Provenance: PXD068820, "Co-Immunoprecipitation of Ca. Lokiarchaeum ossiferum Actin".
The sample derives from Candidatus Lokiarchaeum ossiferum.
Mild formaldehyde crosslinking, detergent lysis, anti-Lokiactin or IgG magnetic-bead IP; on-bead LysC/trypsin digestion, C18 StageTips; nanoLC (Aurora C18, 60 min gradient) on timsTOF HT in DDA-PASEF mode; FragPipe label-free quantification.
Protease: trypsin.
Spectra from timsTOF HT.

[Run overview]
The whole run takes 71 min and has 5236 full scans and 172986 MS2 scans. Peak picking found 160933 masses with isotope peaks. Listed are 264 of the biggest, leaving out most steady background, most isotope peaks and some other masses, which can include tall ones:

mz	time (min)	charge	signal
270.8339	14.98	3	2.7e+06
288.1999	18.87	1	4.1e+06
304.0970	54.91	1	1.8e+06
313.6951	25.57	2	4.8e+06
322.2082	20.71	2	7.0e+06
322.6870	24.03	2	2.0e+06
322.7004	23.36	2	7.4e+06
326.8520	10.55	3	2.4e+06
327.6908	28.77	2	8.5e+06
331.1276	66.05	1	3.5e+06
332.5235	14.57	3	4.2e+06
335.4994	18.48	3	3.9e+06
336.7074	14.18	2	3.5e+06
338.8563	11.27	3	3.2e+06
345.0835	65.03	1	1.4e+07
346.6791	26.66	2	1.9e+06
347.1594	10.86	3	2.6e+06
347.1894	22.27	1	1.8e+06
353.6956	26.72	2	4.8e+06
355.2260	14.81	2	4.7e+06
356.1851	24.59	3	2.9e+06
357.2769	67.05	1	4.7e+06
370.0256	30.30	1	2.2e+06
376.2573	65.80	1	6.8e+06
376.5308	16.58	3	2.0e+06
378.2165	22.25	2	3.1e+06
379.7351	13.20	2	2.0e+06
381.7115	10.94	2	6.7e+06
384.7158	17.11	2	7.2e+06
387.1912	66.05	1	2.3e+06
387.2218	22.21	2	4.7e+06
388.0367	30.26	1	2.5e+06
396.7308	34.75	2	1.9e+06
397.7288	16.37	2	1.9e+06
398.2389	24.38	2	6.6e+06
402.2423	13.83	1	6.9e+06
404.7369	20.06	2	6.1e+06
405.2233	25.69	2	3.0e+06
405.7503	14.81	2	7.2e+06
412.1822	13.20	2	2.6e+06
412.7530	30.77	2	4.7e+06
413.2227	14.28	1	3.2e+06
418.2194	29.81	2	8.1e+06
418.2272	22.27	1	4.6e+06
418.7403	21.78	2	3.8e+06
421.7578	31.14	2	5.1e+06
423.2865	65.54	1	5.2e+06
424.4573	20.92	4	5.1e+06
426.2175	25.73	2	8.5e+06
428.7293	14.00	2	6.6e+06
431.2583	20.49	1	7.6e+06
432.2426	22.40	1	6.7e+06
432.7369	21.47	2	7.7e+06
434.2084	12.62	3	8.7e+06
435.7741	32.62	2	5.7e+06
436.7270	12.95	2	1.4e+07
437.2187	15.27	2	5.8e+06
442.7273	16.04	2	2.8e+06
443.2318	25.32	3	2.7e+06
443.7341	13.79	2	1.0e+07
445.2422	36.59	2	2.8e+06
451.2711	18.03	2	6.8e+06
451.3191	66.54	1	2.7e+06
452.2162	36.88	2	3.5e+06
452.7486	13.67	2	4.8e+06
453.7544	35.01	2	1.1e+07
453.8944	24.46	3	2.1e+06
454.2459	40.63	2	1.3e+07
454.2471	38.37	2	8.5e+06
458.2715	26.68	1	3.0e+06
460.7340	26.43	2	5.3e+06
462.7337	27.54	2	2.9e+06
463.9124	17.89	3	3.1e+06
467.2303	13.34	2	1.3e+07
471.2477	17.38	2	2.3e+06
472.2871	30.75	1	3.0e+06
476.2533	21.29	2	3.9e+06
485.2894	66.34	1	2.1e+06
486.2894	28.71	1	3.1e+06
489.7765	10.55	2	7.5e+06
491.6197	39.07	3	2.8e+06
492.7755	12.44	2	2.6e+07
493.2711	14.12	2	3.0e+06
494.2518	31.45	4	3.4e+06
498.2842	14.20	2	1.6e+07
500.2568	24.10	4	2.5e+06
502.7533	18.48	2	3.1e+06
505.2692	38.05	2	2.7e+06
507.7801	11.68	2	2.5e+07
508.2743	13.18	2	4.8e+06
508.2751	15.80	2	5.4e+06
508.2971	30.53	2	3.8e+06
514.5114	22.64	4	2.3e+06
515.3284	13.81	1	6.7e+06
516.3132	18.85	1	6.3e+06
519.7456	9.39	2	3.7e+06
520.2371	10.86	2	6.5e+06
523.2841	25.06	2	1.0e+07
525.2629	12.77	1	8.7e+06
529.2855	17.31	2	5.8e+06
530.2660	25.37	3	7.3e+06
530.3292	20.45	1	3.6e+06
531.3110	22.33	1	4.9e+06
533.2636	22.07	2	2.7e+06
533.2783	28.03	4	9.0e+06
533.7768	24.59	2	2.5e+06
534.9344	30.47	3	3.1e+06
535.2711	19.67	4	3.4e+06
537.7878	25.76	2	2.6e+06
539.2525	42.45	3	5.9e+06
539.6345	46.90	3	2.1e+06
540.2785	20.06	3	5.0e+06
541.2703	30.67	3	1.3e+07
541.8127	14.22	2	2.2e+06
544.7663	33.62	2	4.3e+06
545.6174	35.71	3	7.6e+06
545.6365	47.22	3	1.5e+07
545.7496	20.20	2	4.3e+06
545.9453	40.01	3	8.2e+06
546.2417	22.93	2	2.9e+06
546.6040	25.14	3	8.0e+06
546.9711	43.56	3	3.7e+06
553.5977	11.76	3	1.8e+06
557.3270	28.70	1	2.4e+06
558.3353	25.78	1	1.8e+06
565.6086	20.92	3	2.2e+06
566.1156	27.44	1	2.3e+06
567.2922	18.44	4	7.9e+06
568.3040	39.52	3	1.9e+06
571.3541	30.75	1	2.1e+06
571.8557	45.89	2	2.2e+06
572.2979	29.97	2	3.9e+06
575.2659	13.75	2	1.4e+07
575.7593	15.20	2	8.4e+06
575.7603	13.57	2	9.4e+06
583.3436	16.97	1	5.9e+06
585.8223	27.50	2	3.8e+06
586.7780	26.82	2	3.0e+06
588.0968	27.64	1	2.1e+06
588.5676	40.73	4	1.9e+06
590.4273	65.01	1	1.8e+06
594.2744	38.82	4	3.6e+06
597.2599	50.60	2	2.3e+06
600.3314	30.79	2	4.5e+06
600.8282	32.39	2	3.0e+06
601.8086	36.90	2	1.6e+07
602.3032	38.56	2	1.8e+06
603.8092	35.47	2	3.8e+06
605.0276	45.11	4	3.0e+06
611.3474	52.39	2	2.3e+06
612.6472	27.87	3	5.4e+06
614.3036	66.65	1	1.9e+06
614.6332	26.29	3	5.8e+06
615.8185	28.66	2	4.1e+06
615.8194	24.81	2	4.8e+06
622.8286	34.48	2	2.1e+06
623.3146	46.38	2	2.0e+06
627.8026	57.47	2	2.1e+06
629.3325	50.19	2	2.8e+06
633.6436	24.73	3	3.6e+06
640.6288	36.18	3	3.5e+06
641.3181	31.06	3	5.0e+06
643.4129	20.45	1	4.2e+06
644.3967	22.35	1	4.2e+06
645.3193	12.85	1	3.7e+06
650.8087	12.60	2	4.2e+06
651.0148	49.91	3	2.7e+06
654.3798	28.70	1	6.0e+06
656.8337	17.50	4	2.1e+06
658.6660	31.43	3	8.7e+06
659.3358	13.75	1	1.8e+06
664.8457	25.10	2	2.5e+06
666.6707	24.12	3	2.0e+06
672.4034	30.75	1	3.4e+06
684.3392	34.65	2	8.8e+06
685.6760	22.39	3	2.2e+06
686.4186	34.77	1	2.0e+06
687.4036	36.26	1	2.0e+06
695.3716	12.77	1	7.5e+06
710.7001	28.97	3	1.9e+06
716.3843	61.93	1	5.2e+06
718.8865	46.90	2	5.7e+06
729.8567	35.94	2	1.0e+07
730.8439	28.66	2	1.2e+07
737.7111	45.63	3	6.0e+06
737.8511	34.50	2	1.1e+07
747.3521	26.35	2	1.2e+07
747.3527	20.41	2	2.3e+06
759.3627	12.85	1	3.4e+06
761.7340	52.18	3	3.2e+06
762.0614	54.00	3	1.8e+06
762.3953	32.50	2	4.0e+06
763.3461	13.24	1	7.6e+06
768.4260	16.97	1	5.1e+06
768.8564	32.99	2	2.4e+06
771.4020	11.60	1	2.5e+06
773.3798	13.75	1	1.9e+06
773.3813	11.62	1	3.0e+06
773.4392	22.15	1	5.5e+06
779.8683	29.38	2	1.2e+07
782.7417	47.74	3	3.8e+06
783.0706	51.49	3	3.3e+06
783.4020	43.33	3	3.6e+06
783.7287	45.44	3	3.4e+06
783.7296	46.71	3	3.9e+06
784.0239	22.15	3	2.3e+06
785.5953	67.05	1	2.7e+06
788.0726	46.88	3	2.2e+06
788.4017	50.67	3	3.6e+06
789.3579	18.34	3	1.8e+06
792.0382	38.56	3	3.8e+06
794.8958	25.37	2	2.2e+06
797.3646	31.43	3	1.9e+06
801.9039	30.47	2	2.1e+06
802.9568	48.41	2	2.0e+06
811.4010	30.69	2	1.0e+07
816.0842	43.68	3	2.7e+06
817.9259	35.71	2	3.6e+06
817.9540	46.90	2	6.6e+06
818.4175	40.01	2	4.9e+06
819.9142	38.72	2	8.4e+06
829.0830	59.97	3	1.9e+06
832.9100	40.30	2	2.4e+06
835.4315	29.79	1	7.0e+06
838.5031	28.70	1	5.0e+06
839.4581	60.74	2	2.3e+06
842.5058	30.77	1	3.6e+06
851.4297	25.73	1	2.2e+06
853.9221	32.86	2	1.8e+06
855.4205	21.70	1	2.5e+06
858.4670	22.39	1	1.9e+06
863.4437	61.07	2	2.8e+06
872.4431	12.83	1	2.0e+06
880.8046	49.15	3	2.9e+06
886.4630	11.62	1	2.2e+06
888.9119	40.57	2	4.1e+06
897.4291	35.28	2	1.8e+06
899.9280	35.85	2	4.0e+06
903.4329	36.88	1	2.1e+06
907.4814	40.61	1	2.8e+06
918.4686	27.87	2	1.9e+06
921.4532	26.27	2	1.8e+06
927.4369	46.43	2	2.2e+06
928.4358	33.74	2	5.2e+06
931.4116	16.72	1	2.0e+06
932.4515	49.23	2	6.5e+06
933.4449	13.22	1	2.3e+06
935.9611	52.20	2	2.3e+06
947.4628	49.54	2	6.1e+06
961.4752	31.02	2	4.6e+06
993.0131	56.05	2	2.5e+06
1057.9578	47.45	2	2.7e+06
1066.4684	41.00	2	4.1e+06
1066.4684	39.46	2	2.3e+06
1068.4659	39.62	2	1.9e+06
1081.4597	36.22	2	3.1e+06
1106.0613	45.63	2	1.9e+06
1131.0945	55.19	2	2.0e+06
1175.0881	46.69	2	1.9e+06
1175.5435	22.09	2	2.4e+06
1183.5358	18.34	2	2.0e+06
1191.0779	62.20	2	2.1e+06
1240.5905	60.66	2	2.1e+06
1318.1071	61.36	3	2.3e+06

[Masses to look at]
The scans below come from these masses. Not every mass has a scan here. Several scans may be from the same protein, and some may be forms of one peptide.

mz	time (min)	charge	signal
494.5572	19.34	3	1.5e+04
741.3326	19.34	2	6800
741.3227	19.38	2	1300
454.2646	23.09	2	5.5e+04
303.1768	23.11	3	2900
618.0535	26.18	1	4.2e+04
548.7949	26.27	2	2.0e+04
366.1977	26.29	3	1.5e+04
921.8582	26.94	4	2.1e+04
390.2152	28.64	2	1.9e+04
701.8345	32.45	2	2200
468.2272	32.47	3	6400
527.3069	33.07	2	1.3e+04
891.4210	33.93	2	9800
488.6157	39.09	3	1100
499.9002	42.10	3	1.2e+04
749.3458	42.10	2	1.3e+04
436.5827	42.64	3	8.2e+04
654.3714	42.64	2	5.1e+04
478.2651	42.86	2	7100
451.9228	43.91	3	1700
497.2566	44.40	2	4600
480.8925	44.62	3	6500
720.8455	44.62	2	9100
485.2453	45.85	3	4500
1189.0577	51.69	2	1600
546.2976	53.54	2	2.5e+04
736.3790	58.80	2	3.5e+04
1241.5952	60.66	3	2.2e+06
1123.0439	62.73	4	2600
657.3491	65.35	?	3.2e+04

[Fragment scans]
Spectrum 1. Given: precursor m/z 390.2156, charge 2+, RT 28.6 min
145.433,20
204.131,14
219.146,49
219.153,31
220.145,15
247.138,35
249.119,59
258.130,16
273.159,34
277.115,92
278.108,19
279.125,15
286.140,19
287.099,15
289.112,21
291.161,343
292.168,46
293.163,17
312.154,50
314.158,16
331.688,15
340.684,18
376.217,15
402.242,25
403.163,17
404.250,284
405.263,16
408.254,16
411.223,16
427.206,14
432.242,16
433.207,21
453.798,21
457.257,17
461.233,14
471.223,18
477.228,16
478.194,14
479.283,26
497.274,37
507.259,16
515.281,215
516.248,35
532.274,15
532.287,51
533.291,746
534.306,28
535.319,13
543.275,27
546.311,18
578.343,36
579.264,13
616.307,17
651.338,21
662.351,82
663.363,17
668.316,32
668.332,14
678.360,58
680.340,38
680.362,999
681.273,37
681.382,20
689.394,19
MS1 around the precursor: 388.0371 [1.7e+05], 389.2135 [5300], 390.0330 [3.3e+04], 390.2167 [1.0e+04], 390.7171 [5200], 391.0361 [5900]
Proposed sequence: VFEISGK
Posterior probability: 0.98
Peak annotations: y6+ at 680.362 | y5+ at 533.291 | y3+ at 291.161 | y4+ at 404.250 | y5-H2O+ at 515.281 | y6-H2O+ at 662.351 | a2+ at 219.146 | y3-H2O+ at 273.159 | y6++ at 340.684 | y2+ at 204.131

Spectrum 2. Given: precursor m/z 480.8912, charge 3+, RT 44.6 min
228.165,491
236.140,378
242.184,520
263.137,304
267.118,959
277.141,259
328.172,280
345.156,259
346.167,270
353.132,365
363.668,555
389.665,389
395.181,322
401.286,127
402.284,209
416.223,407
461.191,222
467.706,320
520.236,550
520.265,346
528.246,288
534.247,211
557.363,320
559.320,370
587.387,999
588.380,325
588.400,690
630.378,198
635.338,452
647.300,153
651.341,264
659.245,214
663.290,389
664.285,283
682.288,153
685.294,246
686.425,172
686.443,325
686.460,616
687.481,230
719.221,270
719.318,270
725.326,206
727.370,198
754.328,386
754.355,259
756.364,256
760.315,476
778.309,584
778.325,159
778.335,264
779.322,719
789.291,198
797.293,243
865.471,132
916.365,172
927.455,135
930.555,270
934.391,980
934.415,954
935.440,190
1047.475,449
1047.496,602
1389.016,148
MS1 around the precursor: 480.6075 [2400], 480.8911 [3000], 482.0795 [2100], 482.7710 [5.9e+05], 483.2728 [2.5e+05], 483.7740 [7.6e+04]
Proposed sequence: MYVIGVDEFHCK
Posterior probability: 0.75
Peak annotations: a2+ at 267.118 | y8+ at 934.415 | y9+ at 1047.496 | y6-H2O+ at 760.315 | y6++ at 389.665 | y5+ at 663.290 | y8++ at 467.706 | y4+ at 534.247 | y6+ at 778.325

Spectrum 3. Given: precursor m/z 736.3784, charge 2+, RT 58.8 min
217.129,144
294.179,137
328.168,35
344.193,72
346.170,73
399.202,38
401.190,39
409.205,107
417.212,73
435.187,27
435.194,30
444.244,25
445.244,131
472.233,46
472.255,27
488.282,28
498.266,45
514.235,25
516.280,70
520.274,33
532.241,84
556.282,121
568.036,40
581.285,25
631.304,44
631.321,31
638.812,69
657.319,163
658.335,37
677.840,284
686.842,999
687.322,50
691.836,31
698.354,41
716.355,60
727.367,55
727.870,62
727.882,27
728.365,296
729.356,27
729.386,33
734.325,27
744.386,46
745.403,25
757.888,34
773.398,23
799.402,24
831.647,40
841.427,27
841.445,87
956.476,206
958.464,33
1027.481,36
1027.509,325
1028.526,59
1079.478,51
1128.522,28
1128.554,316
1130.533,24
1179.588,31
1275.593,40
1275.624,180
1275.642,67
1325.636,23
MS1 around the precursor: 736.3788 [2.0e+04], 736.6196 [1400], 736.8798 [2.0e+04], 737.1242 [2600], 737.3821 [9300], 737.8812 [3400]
Proposed sequence: VPFTADLATFDFK
Posterior probability: 0.99
Peak annotations: y12++ at 686.842 | y9+ at 1027.509 | y10+ at 1128.554 | y6+ at 728.365 | y12-H2O++ at 677.840 | y8+ at 956.476 | y11+ at 1275.624 | y5+ at 657.319 | y2+ at 294.179 | b4+ at 445.244 | y4+ at 556.282 | y3+ at 409.205 | y7+ at 841.445 | internal PFTAD at 532.241 | internal PFTA at 417.212 | b3+ at 344.193 | b5+ at 516.280 | prec-NH3++ at 727.870 | prec-H2O++ at 727.367 | b7+ at 744.386 | b5-H2O+ at 498.266 | b6+ at 631.304 | a5+ at 488.282 | internal FTAD at 435.187 | b12+ at 1325.636

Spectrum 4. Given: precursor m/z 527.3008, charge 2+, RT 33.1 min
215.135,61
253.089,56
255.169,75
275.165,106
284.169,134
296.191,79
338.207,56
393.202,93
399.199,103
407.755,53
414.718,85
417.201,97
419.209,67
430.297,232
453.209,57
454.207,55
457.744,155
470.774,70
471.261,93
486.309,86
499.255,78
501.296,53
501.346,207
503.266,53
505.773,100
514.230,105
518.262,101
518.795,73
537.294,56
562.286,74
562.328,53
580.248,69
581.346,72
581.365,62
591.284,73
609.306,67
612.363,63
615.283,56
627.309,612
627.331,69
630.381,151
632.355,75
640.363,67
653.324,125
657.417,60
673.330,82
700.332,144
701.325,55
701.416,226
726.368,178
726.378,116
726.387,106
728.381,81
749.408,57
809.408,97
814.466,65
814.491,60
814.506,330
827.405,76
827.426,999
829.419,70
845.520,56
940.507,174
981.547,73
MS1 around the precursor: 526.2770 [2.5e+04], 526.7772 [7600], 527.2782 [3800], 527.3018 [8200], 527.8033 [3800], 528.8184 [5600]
Proposed sequence: LLTVLDDHK
Posterior probability: 0.99
Peak annotations: y7+ at 827.426 | y5+ at 627.309 | y8+ at 940.507 | y2+ at 284.169 | y6+ at 726.378 | y4+ at 514.230 | y3+ at 399.199 | y7-H2O+ at 809.408 | y5-H2O+ at 609.306

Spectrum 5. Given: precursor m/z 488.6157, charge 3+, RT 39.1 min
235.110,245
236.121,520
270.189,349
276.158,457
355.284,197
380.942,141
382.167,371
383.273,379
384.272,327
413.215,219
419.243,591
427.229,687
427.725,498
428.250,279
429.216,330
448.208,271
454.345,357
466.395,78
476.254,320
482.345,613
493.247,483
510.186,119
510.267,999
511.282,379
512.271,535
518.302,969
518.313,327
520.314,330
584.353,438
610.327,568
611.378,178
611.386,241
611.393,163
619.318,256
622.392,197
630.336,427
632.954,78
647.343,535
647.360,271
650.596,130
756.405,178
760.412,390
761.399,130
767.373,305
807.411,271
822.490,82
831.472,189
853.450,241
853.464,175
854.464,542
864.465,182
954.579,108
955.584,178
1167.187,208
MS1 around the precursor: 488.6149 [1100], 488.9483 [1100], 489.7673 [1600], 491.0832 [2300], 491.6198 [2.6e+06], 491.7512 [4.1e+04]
Proposed sequence: RLLVEPFVPHEK
Posterior probability: 0.99
Peak annotations: y4+ at 510.267 | y7++ at 427.229 | b4+ at 482.345 | y4-NH3+ at 493.247 | y2+ at 276.158 | b3+ at 383.273 | b2+ at 270.189 | b7++ at 428.250 | b5+ at 611.386 | y7+ at 853.450 | y3+ at 413.215 | a3+ at 355.284 | y6+ at 756.405 | b8+ at 954.579

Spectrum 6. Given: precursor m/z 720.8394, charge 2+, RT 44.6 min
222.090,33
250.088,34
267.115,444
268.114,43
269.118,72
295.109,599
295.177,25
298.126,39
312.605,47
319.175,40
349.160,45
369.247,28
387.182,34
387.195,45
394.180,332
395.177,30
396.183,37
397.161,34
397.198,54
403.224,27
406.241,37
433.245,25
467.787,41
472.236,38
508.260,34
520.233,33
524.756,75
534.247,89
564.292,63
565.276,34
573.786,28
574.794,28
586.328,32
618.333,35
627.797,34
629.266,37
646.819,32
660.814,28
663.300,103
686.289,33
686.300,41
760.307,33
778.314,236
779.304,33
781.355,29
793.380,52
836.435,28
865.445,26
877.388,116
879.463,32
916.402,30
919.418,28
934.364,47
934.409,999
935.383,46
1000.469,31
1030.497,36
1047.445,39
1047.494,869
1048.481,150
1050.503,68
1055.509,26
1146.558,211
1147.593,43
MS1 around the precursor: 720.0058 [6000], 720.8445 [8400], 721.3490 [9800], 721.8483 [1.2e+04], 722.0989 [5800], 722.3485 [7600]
Proposed sequence: MYVIGVDEFHCK
Posterior probability: 0.99
Peak annotations: y8+ at 934.409 | y9+ at 1047.494 | b2+ at 295.109 | a2+ at 267.115 | b3+ at 394.180 | y6+ at 778.314 | y10+ at 1146.558 | y7+ at 877.388 | y5+ at 663.300 | y4+ at 534.247 | b5+ at 564.292 | y3+ at 387.182 | y10-NH3++ at 565.276 | y6-H2O+ at 760.307 | y8-H2O+ at 916.402 | y10++ at 573.786 | internal VIGV at 369.247 | internal YVIG at 433.245

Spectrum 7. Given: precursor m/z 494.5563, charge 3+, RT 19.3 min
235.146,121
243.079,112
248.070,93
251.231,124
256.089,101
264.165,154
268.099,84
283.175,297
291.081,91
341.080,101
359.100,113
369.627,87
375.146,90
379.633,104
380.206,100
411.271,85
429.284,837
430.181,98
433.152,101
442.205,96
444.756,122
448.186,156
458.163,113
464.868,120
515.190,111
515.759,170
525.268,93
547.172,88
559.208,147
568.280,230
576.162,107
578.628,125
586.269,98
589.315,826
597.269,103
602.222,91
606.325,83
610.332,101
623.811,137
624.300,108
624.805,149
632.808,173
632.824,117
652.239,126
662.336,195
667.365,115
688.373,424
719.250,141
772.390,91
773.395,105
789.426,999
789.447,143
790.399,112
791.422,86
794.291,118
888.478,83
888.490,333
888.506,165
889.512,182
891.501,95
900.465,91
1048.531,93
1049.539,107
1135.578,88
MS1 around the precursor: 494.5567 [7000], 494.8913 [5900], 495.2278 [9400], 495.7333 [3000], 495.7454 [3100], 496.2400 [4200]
Proposed sequence: GC[Carbamidomethyl]ESC[Carbamidomethyl]VTVC[Carbamidomethyl]PGKK
Posterior probability: 0.99
Peak annotations: y7+ at 789.426 | y4+ at 429.284 | y5+ at 589.315 | y6+ at 688.373 | y8+ at 888.490 | y10++ at 568.280 | y11++ at 632.808 | y9-H2O++ at 515.759 | internal SC[Carbamidomethyl]VT at 448.186 | y11-NH3++ iso1 at 624.805 | y11-H2O++ at 623.811 | y8++ at 444.756 | b7+ at 794.291 | y11-NH3++ at 624.300 | b5-H2O+ at 576.162 | y9+ iso1 at 1049.539 | internal SC[Carbamidomethyl] at 248.070 | y9+ at 1048.531 | y7-NH3+ at 772.390 | y10+ at 1135.578 | y4-H2O+ at 411.271

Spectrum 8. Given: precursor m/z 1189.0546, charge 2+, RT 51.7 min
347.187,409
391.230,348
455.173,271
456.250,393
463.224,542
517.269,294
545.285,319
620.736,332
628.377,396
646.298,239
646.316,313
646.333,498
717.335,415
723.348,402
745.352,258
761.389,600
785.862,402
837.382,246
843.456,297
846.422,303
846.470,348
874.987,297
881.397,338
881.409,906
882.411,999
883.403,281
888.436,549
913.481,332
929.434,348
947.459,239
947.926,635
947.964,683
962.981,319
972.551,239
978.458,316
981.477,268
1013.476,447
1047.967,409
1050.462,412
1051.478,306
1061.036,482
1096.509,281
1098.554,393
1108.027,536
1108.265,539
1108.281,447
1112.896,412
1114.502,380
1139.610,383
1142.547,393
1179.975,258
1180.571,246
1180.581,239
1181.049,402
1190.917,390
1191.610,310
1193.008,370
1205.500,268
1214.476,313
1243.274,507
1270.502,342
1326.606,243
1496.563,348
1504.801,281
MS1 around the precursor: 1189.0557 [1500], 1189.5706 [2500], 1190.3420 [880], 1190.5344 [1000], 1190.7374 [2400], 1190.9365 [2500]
Proposed sequence: VEVQYDFPGYQYEIEEVNR
Posterior probability: 0.90
Peak annotations: b7+ iso1 at 882.411 | b7+ at 881.409 | y7+ at 888.436 | b4+ at 456.250 | b8+ at 978.458 | y5+ at 646.316 | y4+ at 517.269 | b11+ at 1326.606

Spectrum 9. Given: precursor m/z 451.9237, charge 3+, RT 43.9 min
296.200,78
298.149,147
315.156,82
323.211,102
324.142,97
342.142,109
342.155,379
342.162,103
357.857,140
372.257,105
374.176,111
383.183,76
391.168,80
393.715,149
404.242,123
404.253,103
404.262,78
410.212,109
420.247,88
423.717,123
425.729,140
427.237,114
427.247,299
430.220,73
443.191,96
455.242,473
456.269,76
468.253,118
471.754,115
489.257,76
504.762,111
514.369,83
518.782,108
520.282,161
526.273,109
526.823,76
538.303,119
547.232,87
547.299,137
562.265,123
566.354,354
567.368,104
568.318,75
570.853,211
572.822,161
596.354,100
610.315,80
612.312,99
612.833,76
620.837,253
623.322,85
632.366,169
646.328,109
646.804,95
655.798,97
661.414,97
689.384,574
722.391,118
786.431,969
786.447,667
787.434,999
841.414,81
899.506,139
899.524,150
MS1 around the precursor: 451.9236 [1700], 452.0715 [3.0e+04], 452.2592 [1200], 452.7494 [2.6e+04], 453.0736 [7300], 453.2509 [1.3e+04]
Proposed sequence: IFGHIPGIDVGTK
Posterior probability: 0.99
Peak annotations: y8+ at 786.431 | y7+ at 689.384 | b4+ at 455.242 | internal FGH at 342.155 | a4+ at 427.247 | y12++ at 620.837 | y6+ at 632.366 | y9+ at 899.524 | y8++ at 393.715 | y11++ at 547.299 | y11-H2O++ at 538.303 | b7+ at 722.391 | y4+ at 404.253 | b5+ at 568.318

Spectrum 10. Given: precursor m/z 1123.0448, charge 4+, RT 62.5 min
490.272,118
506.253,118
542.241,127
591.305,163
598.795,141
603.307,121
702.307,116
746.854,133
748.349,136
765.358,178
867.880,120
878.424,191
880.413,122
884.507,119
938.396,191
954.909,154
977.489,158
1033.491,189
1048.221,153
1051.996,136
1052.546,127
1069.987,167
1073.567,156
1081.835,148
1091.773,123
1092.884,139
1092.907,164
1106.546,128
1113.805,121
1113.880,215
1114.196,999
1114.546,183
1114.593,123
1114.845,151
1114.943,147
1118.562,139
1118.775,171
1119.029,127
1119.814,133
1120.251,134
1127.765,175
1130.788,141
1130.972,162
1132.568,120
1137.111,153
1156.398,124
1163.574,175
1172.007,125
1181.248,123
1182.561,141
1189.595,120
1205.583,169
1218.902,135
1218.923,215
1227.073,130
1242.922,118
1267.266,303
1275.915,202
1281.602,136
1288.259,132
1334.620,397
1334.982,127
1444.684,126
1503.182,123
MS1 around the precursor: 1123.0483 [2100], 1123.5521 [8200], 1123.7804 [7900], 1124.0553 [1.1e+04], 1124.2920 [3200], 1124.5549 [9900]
Proposed sequence: unassigned

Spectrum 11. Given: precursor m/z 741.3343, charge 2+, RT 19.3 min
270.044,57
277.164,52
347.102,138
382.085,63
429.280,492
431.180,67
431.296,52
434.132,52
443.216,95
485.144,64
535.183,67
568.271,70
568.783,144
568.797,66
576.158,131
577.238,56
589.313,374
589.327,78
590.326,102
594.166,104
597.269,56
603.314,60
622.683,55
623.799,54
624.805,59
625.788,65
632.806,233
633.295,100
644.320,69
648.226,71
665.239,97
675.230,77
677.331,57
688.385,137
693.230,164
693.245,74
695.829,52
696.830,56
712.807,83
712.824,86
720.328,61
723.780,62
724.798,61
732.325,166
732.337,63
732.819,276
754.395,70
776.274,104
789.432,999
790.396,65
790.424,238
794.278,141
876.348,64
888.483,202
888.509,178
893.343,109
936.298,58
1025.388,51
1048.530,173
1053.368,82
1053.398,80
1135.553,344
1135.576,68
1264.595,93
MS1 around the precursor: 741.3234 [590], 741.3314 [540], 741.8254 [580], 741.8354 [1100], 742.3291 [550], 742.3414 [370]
The same neutral mass as scan 7, at another charge and at about the same time. The peaks in common include that scan's y4+, y5+, y6+, y7+, y8+, y9+, y10+ and y11++.
Proposed sequence: GC[Carbamidomethyl]ESC[Carbamidomethyl]VTVC[Carbamidomethyl]PGKK
Posterior probability: 0.99
Peak annotations: y7+ at 789.432 | y4+ at 429.280 | y5+ at 589.313 | y10+ at 1135.553 | prec-NH3++ at 732.819 | y11++ at 632.806 | y8+ at 888.509 | y9+ at 1048.530 | prec-H2O++ at 732.325 | b6+ at 693.230 | b7+ at 794.278 | b3+ at 347.102 | y6+ at 688.385 | b5-H2O+ at 576.158 | b8+ at 893.343 | b5+ at 594.166 | b7-H2O+ at 776.274 | a6+ at 665.239 | y11+ at 1264.595 | y12++ at 712.824 | b9+ at 1053.368 | b6-H2O+ at 675.230 | y11-H2O++ at 623.799 | b4+ at 434.132 | a9+ at 1025.388

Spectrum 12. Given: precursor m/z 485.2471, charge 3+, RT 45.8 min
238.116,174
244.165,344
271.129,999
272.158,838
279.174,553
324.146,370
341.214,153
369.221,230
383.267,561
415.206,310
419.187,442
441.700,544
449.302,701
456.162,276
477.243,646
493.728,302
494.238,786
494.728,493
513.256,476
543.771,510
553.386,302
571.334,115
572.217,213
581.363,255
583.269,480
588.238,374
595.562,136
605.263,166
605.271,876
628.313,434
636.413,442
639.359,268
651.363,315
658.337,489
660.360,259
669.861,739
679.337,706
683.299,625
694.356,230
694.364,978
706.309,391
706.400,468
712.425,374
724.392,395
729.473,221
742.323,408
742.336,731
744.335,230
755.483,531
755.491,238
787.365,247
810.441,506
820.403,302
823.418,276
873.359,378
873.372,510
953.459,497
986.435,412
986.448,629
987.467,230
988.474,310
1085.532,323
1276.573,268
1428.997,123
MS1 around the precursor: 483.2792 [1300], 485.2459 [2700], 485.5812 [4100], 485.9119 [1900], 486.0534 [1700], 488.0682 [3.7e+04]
Proposed sequence: PTGLVIMHWDER
Posterior probability: 0.99
Peak annotations: y4+ at 605.271 | y7+ at 986.448 | y6+ at 873.372 | y3+ at 419.187 | y10++ at 628.313 | y5+ at 742.323 | y4-NH3+ at 588.238 | y7++ at 493.728 | b6+ at 581.363 | b3-H2O+ at 238.116

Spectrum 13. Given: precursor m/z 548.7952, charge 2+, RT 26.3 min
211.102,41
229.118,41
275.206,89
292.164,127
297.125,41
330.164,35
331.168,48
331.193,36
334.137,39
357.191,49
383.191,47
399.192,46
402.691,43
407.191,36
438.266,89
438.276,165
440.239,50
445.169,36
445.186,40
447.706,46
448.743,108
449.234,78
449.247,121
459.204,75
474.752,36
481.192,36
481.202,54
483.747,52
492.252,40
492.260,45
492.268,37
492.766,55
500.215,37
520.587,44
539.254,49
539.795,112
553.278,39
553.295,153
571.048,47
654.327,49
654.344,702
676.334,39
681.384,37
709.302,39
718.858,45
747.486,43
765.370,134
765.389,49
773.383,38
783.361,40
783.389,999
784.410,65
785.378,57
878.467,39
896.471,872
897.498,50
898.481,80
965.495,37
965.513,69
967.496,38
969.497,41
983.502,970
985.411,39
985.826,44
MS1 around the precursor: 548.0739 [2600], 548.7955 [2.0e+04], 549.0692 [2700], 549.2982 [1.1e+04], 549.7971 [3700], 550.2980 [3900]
Proposed sequence: LSLETDYKK
Posterior probability: 0.99
Peak annotations: y6+ at 783.389 | y8+ at 983.502 | y7+ at 896.471 | y5+ at 654.344 | y4+ at 553.295 | y6-H2O+ at 765.370 | internal YK at 292.164 | y7++ iso1 at 449.247 | prec-H2O++ at 539.795 | y7++ at 448.743 | y2+ at 275.206 | y3+ at 438.266 | internal LETD at 459.204 | y8++ iso1 at 492.766 | y8-NH3++ at 483.747 | y6-H2O++ at 383.191 | y8++ at 492.260 | y7-H2O+ at 878.467 | y8-H2O+ at 965.495 | internal DYK at 407.191 | internal SLE at 330.164

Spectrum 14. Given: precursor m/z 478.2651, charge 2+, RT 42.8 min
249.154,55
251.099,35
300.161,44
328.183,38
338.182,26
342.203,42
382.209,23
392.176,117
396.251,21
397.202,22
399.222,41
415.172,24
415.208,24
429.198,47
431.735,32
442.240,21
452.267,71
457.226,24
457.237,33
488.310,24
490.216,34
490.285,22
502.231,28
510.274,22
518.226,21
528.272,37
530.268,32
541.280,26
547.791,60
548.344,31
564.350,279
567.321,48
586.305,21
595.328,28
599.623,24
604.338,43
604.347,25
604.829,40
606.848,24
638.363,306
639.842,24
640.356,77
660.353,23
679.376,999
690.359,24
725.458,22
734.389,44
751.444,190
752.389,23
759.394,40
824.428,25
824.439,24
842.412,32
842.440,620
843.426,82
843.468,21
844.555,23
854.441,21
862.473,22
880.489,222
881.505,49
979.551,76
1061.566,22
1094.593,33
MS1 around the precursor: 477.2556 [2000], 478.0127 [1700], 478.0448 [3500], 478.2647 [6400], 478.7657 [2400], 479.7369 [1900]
Proposed sequence: IYDLLYR
Posterior probability: 0.90
Peak annotations: y5+ at 679.376 | y6+ at 842.440 | y4+ at 564.350 | b3+ at 392.176 | internal DLL at 342.203 | y2+ at 338.182 | y6-H2O+ at 824.428

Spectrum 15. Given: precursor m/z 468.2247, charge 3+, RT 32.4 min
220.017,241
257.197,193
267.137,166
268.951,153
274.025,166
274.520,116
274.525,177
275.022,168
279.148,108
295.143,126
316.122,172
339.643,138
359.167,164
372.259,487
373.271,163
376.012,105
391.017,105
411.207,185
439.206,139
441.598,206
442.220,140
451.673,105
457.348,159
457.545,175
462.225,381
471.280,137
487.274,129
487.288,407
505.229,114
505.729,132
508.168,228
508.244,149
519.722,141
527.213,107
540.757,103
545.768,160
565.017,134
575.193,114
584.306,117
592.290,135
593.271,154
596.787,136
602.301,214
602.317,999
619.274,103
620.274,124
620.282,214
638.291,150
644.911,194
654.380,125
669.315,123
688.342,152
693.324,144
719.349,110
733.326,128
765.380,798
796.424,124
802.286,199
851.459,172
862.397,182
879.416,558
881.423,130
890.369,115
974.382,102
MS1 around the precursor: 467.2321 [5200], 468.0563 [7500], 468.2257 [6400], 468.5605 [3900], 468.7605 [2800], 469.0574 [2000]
Proposed sequence: QTFFNYDDPKK
Posterior probability: 0.99
Peak annotations: y5+ at 602.317 | y6+ at 765.380 | y7+ at 879.416 | y3+ at 372.259 | y4+ at 487.288 | prec-H2O+++ at 462.225 | internal NYDD at 508.168 | b5-H2O+ at 620.282 | y2-H2O+ at 257.197 | y7-NH3+ at 862.397 | b3-H2O+ at 359.167 | b5+ at 638.291 | y8-NH3++ iso1 at 505.729 | b10-NH3++ at 620.274 | y5-H2O+ at 584.306 | y8-NH3++ at 505.229

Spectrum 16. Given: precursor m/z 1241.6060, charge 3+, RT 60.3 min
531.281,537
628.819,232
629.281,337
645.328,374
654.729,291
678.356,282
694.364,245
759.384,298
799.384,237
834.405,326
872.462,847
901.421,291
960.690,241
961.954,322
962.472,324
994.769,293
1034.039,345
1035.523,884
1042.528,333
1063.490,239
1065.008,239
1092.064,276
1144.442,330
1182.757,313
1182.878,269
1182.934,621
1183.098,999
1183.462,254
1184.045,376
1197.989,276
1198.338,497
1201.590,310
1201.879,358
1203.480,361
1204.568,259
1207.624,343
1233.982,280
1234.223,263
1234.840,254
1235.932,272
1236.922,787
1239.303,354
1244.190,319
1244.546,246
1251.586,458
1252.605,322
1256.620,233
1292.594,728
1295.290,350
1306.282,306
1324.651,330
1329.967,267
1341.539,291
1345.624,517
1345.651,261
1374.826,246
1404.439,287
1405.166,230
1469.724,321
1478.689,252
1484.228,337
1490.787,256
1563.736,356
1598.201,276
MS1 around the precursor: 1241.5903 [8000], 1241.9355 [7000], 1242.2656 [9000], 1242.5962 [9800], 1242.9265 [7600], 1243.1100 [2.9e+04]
Proposed sequence: RTPEVTC[Carbamidomethyl]VVVDVSQDDPEVQFTWYINNEQVR
Posterior probability: 0.90
Peak annotations: y8+ at 1035.523 | y7+ at 872.462 | y4+ at 531.281 | b22++ at 1251.586 | y5+ at 645.328 | b9+ at 1042.528 | b15-H2O++ at 834.405 | y15++ at 961.954 | y11+ at 1469.724 | y6+ at 759.384 | b12++ at 678.356 | prec-NH3+++ at 1235.932 | y9-NH3+ at 1204.568 | b19++ at 1063.490 | y12++ at 799.384 | b11+ at 1256.620 | b11++ at 628.819

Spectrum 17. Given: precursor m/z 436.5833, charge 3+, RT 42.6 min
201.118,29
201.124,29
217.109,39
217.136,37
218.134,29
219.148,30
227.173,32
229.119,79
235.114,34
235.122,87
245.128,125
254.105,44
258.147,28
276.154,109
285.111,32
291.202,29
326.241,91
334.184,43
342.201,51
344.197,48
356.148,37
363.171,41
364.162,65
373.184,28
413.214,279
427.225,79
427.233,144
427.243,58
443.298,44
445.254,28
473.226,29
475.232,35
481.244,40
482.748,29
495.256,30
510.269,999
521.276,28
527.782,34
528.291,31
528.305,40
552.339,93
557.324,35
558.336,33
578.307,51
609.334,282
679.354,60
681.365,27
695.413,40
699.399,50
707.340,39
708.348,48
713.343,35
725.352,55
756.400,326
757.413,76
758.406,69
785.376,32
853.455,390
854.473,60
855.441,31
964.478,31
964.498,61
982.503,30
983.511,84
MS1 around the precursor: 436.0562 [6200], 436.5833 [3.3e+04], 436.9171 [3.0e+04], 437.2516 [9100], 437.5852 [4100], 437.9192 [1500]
Relative to scan 5, the neutral mass is about 156.10 Da lighter. Recurring here: scan 5's y2+, y3+, y4+, y6+, y7+ and y7++. Moved by the same mass: that scan's b3+ to 227.173 (b2+ here), b4+ to 326.241 (b3+ here).
Proposed sequence: LLVEPFVPHEK
Posterior probability: 0.99
Peak annotations: y4+ at 510.269 | y7+ at 853.455 | y6+ at 756.400 | y5+ at 609.334 | y3+ at 413.214 | y7++ at 427.233 | internal PF at 245.128 | y2+ at 276.154 | b5+ at 552.339 | b3+ at 326.241 | internal VE at 229.119 | internal PHE at 364.162 | y8-H2O+ at 964.498 | internal PFVPH at 578.307 | internal LVE at 342.201 | b6+ at 699.399 | internal PFV at 344.197 | internal VPH at 334.184 | b2+ at 227.173 | y8+ at 982.503 | internal VE-CO at 201.124 | y8-H2O++ at 482.748 | y2-H2O+ at 258.147

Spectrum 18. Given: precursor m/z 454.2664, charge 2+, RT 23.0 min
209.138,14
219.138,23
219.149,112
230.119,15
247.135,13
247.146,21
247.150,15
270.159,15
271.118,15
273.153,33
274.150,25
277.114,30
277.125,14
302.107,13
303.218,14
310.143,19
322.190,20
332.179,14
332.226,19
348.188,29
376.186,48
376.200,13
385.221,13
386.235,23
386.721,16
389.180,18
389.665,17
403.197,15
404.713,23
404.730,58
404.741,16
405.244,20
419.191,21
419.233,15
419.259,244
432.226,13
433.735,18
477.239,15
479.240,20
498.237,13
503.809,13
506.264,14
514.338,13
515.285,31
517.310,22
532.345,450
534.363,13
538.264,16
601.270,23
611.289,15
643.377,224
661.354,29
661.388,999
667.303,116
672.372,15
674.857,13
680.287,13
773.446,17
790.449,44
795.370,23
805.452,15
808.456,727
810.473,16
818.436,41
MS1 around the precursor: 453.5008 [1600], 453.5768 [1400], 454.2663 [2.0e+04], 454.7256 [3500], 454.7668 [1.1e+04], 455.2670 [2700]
Relative to scan 1, the neutral mass is about 128.10 Da heavier. Moved by the same mass: that scan's y2+ to 332.226 (y3+ here), y3+ to 419.259 (y4+ here), y4+ to 532.345 (y5+ here), y5+ to 661.388 (y6+ here), y6+ to 808.456 (y7+ here).
Proposed sequence: VFEISGKK
Posterior probability: 0.99
Peak annotations: y6+ at 661.388 | y7+ at 808.456 | y5+ at 532.345 | y4+ at 419.259 | y6-H2O+ at 643.377 | a2+ at 219.149 | y7++ at 404.730 | b3+ at 376.186 | y7-H2O+ at 790.449 | a3+ at 348.188 | b2+ at 247.146 | y6-H2O++ at 322.190 | y3+ at 332.226 | y5-H2O+ at 514.338

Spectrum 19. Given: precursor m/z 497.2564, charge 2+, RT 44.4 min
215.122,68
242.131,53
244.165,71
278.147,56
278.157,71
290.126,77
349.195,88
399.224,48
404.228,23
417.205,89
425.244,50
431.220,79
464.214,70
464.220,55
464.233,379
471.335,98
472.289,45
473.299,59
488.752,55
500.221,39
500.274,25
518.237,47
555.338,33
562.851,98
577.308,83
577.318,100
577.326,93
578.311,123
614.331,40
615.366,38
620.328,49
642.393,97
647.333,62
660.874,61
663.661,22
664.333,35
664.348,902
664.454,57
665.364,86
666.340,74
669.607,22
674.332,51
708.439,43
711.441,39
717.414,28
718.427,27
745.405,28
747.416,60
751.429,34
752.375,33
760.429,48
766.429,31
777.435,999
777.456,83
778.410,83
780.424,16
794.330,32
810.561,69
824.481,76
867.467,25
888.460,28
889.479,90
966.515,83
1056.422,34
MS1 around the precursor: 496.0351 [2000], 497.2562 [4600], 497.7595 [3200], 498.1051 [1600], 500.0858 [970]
Proposed sequence: SEISIWMK
Posterior probability: 0.99
Peak annotations: y6+ at 777.435 | y5+ at 664.348 | y3+ at 464.233 | y4+ at 577.318 | b4+ at 417.205 | y2+ at 278.157 | y5-NH3+ at 647.333 | prec-NH3++ at 488.752 | y7-H2O+ at 888.460

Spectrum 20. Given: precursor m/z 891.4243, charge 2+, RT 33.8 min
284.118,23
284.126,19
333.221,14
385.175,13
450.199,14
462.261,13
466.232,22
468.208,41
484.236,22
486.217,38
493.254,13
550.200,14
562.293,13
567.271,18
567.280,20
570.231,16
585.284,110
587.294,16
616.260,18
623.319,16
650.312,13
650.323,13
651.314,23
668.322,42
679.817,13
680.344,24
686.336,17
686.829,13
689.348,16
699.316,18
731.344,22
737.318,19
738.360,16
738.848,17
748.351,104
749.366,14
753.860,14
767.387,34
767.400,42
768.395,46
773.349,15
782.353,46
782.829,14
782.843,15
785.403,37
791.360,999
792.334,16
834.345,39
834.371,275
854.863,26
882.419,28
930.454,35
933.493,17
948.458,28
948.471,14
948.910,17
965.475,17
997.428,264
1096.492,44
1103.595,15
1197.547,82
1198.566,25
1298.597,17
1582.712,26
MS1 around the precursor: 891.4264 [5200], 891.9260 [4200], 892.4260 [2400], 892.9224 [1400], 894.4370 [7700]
Proposed sequence: TVPDATTVYPC[Carbamidomethyl]DESVK
Posterior probability: 0.99
Peak annotations: y14++ at 791.360 | y7+ at 834.371 | y8+ at 997.428 | b6+ at 585.284 | y10+ at 1197.547 | y14-H2O++ at 782.353 | y9+ at 1096.492 | b7-H2O+ at 668.322 | internal PDATT at 486.217 | b8+ at 785.403 | b9-H2O+ at 930.454 | b8-H2O+ at 767.387 | prec-H2O++ at 882.419 | b5+ at 484.236 | b5-H2O+ at 466.232 | b6-H2O+ at 567.280 | internal PDA at 284.126 | y6+ at 737.318 | b7+ at 686.336 | y11+ at 1298.597 | y14-NH3++ at 782.843 | b9+ at 948.471 | y4+ at 462.261 | internal PDAT at 385.175

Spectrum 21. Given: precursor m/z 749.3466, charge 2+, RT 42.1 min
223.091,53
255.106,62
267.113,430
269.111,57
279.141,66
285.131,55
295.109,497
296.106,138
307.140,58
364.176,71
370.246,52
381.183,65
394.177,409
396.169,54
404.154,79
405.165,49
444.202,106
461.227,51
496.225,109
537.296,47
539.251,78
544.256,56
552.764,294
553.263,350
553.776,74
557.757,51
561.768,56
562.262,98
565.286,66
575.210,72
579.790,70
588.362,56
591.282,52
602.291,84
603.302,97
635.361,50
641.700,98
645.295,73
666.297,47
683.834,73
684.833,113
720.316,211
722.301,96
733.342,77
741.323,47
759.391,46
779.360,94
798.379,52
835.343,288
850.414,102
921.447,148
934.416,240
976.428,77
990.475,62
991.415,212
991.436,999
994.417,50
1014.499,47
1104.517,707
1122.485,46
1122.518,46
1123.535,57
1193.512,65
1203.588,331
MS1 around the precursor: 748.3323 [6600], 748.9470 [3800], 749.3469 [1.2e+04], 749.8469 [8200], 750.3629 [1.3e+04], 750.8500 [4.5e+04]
Against scan 6, the neutral mass is about 57.01 Da heavier. Shared peaks include that scan's b2+ and b3+. Shifted by that mass: that scan's y3+ to 444.202, y5+ to 720.316, y6+ to 835.343, y7+ to 934.416, y8+ to 991.436.
Proposed sequence: MYVIGVDEFHC[Carbamidomethyl]K
Posterior probability: 0.99
Peak annotations: y8+ at 991.436 | y9+ at 1104.517 | b2+ at 295.109 | a2+ at 267.113 | b3+ at 394.177 | y9++ iso1 at 553.263 | y10+ at 1203.588 | y9++ at 552.764 | y6+ at 835.343 | y7+ at 934.416 | y5+ at 720.316 | y8++ at 496.225 | y3+ at 444.202 | y10++ at 602.291 | y11++ at 683.834 | y2+ at 307.140 | y9-NH3++ at 544.256 | y4+ at 591.282

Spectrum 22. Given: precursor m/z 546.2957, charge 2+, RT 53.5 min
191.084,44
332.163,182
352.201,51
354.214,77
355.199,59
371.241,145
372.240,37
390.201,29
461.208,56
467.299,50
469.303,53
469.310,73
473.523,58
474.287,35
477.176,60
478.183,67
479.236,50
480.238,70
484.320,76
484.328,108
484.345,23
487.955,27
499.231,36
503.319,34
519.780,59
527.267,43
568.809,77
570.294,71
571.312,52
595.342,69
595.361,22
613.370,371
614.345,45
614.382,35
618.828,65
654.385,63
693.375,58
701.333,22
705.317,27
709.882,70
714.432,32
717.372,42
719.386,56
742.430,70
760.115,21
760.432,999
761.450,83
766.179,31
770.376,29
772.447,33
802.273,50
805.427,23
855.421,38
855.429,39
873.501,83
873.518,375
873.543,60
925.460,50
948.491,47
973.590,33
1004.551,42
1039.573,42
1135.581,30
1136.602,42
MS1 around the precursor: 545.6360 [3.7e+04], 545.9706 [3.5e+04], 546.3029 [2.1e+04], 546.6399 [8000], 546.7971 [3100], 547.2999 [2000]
Proposed sequence: SMIFELPVR
Posterior probability: 0.99
Peak annotations: y6+ at 760.432 | y7+ at 873.518 | y5+ at 613.370 | b3+ at 332.163 | y3+ at 371.241 | y4+ at 484.328 | y3-NH3+ at 354.214 | y6-H2O+ at 742.430 | y4-NH3+ at 467.299 | b4+ at 479.236 | a2+ at 191.084 | y8+ at 1004.551 | internal IFE at 390.201 | y5-H2O+ at 595.361

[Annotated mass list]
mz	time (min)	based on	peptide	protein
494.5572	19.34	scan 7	GC[Carbamidomethyl]ESC[Carbamidomethyl]VTVC[Carbamidomethyl]PGKK	pyruvate synthase (A0ABY6HSU5)
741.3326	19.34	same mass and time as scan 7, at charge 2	GC[Carbamidomethyl]ESC[Carbamidomethyl]VTVC[Carbamidomethyl]PGKK	pyruvate synthase (A0ABY6HSU5)
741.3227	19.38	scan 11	GC[Carbamidomethyl]ESC[Carbamidomethyl]VTVC[Carbamidomethyl]PGKK	pyruvate synthase (A0ABY6HSU5)
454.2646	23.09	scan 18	VFEISGKK	ATP citrate synthase (A0ABY6HKG4)
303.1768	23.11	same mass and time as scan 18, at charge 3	VFEISGKK	ATP citrate synthase (A0ABY6HKG4)
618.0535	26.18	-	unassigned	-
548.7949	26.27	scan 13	LSLETDYKK	pyruvate synthase (A0ABY6HSU5)
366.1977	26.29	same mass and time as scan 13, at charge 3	LSLETDYKK	pyruvate synthase (A0ABY6HSU5)
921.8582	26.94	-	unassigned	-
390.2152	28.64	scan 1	VFEISGK	ATP citrate synthase (A0ABY6HKG4)
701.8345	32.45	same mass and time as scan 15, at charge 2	QTFFNYDDPKK	GTP-binding protein (A0ABY6HYA9)
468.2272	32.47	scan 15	QTFFNYDDPKK	GTP-binding protein (A0ABY6HYA9)
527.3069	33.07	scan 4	LLTVLDDHK	YDG domain-containing protein (A0ABY6HL02)
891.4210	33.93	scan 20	TVPDATTVYPC[Carbamidomethyl]DESVK	pyruvate synthase (A0ABY6HSU5)
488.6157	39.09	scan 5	RLLVEPFVPHEK	ATP citrate synthase (A0ABY6HKG4)
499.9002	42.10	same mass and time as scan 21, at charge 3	MYVIGVDEFHC[Carbamidomethyl]K	pyruvate synthase (A0ABY6HSU5)
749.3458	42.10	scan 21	MYVIGVDEFHC[Carbamidomethyl]K	pyruvate synthase (A0ABY6HSU5)
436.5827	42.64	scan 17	LLVEPFVPHEK	ATP citrate synthase (A0ABY6HKG4)
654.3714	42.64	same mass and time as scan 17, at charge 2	LLVEPFVPHEK	ATP citrate synthase (A0ABY6HKG4)
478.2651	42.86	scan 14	IYDLLYR	GTP-binding protein (A0ABY6HYA9)
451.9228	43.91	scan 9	IFGHIPGIDVGTK	YDG domain-containing protein (A0ABY6HL02)
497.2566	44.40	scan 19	SEISIWMK	Uncharacterized protein (A0ABY6HP08)
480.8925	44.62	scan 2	MYVIGVDEFHCK (uncertain)	pyruvate synthase (A0ABY6HSU5), if the peptide is right
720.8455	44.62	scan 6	MYVIGVDEFHCK	pyruvate synthase (A0ABY6HSU5)
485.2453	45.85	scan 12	PTGLVIMHWDER	Uncharacterized protein (A0ABY6HP08)
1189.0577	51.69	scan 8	VEVQYDFPGYQYEIEEVNR	D-xylose 1-dehydrogenase (NADP(+)) 2 (A0ABY6HQZ1)
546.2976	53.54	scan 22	SMIFELPVR	YDG domain-containing protein (A0ABY6HL02)
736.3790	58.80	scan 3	VPFTADLATFDFK	ATP citrate synthase (A0ABY6HKG4)
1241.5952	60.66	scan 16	RTPEVTC[Carbamidomethyl]VVVDVSQDDPEVQFTWYINNEQVR	-
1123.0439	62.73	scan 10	unassigned	-
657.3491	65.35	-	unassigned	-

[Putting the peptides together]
- Scans 1, 3, 5, 17 and 18: 5 peptides of ATP citrate synthase (NEF87_000073, A0ABY6HKG4). These scans cover residues 93-100, 105-116 and 153-165 of its 427 residues.
- Scans 4, 9 and 22: 3 peptides of YDG domain-containing protein (NEF87_000485, A0ABY6HL02). These scans cover residues 5-17, 95-103 and 264-272 of its 291 residues.
- Scans 6, 7, 11, 13, 20 and 21: 4 peptides of pyruvate synthase (NEF87_002875, A0ABY6HSU5). These scans cover residues 187-211 and 285-309 of its 326 residues. Scan 2 may belong here too.
- Scans 12 and 19: 2 peptides of Uncharacterized protein (NEF87_001535, A0ABY6HP08). These scans cover residues 2-13 and 152-159 of its 377 residues.
- Scans 14 and 15: 2 peptides of GTP-binding protein (NEF87_004663, A0ABY6HYA9). These scans cover residues 62-72 and 140-146 of its 222 residues.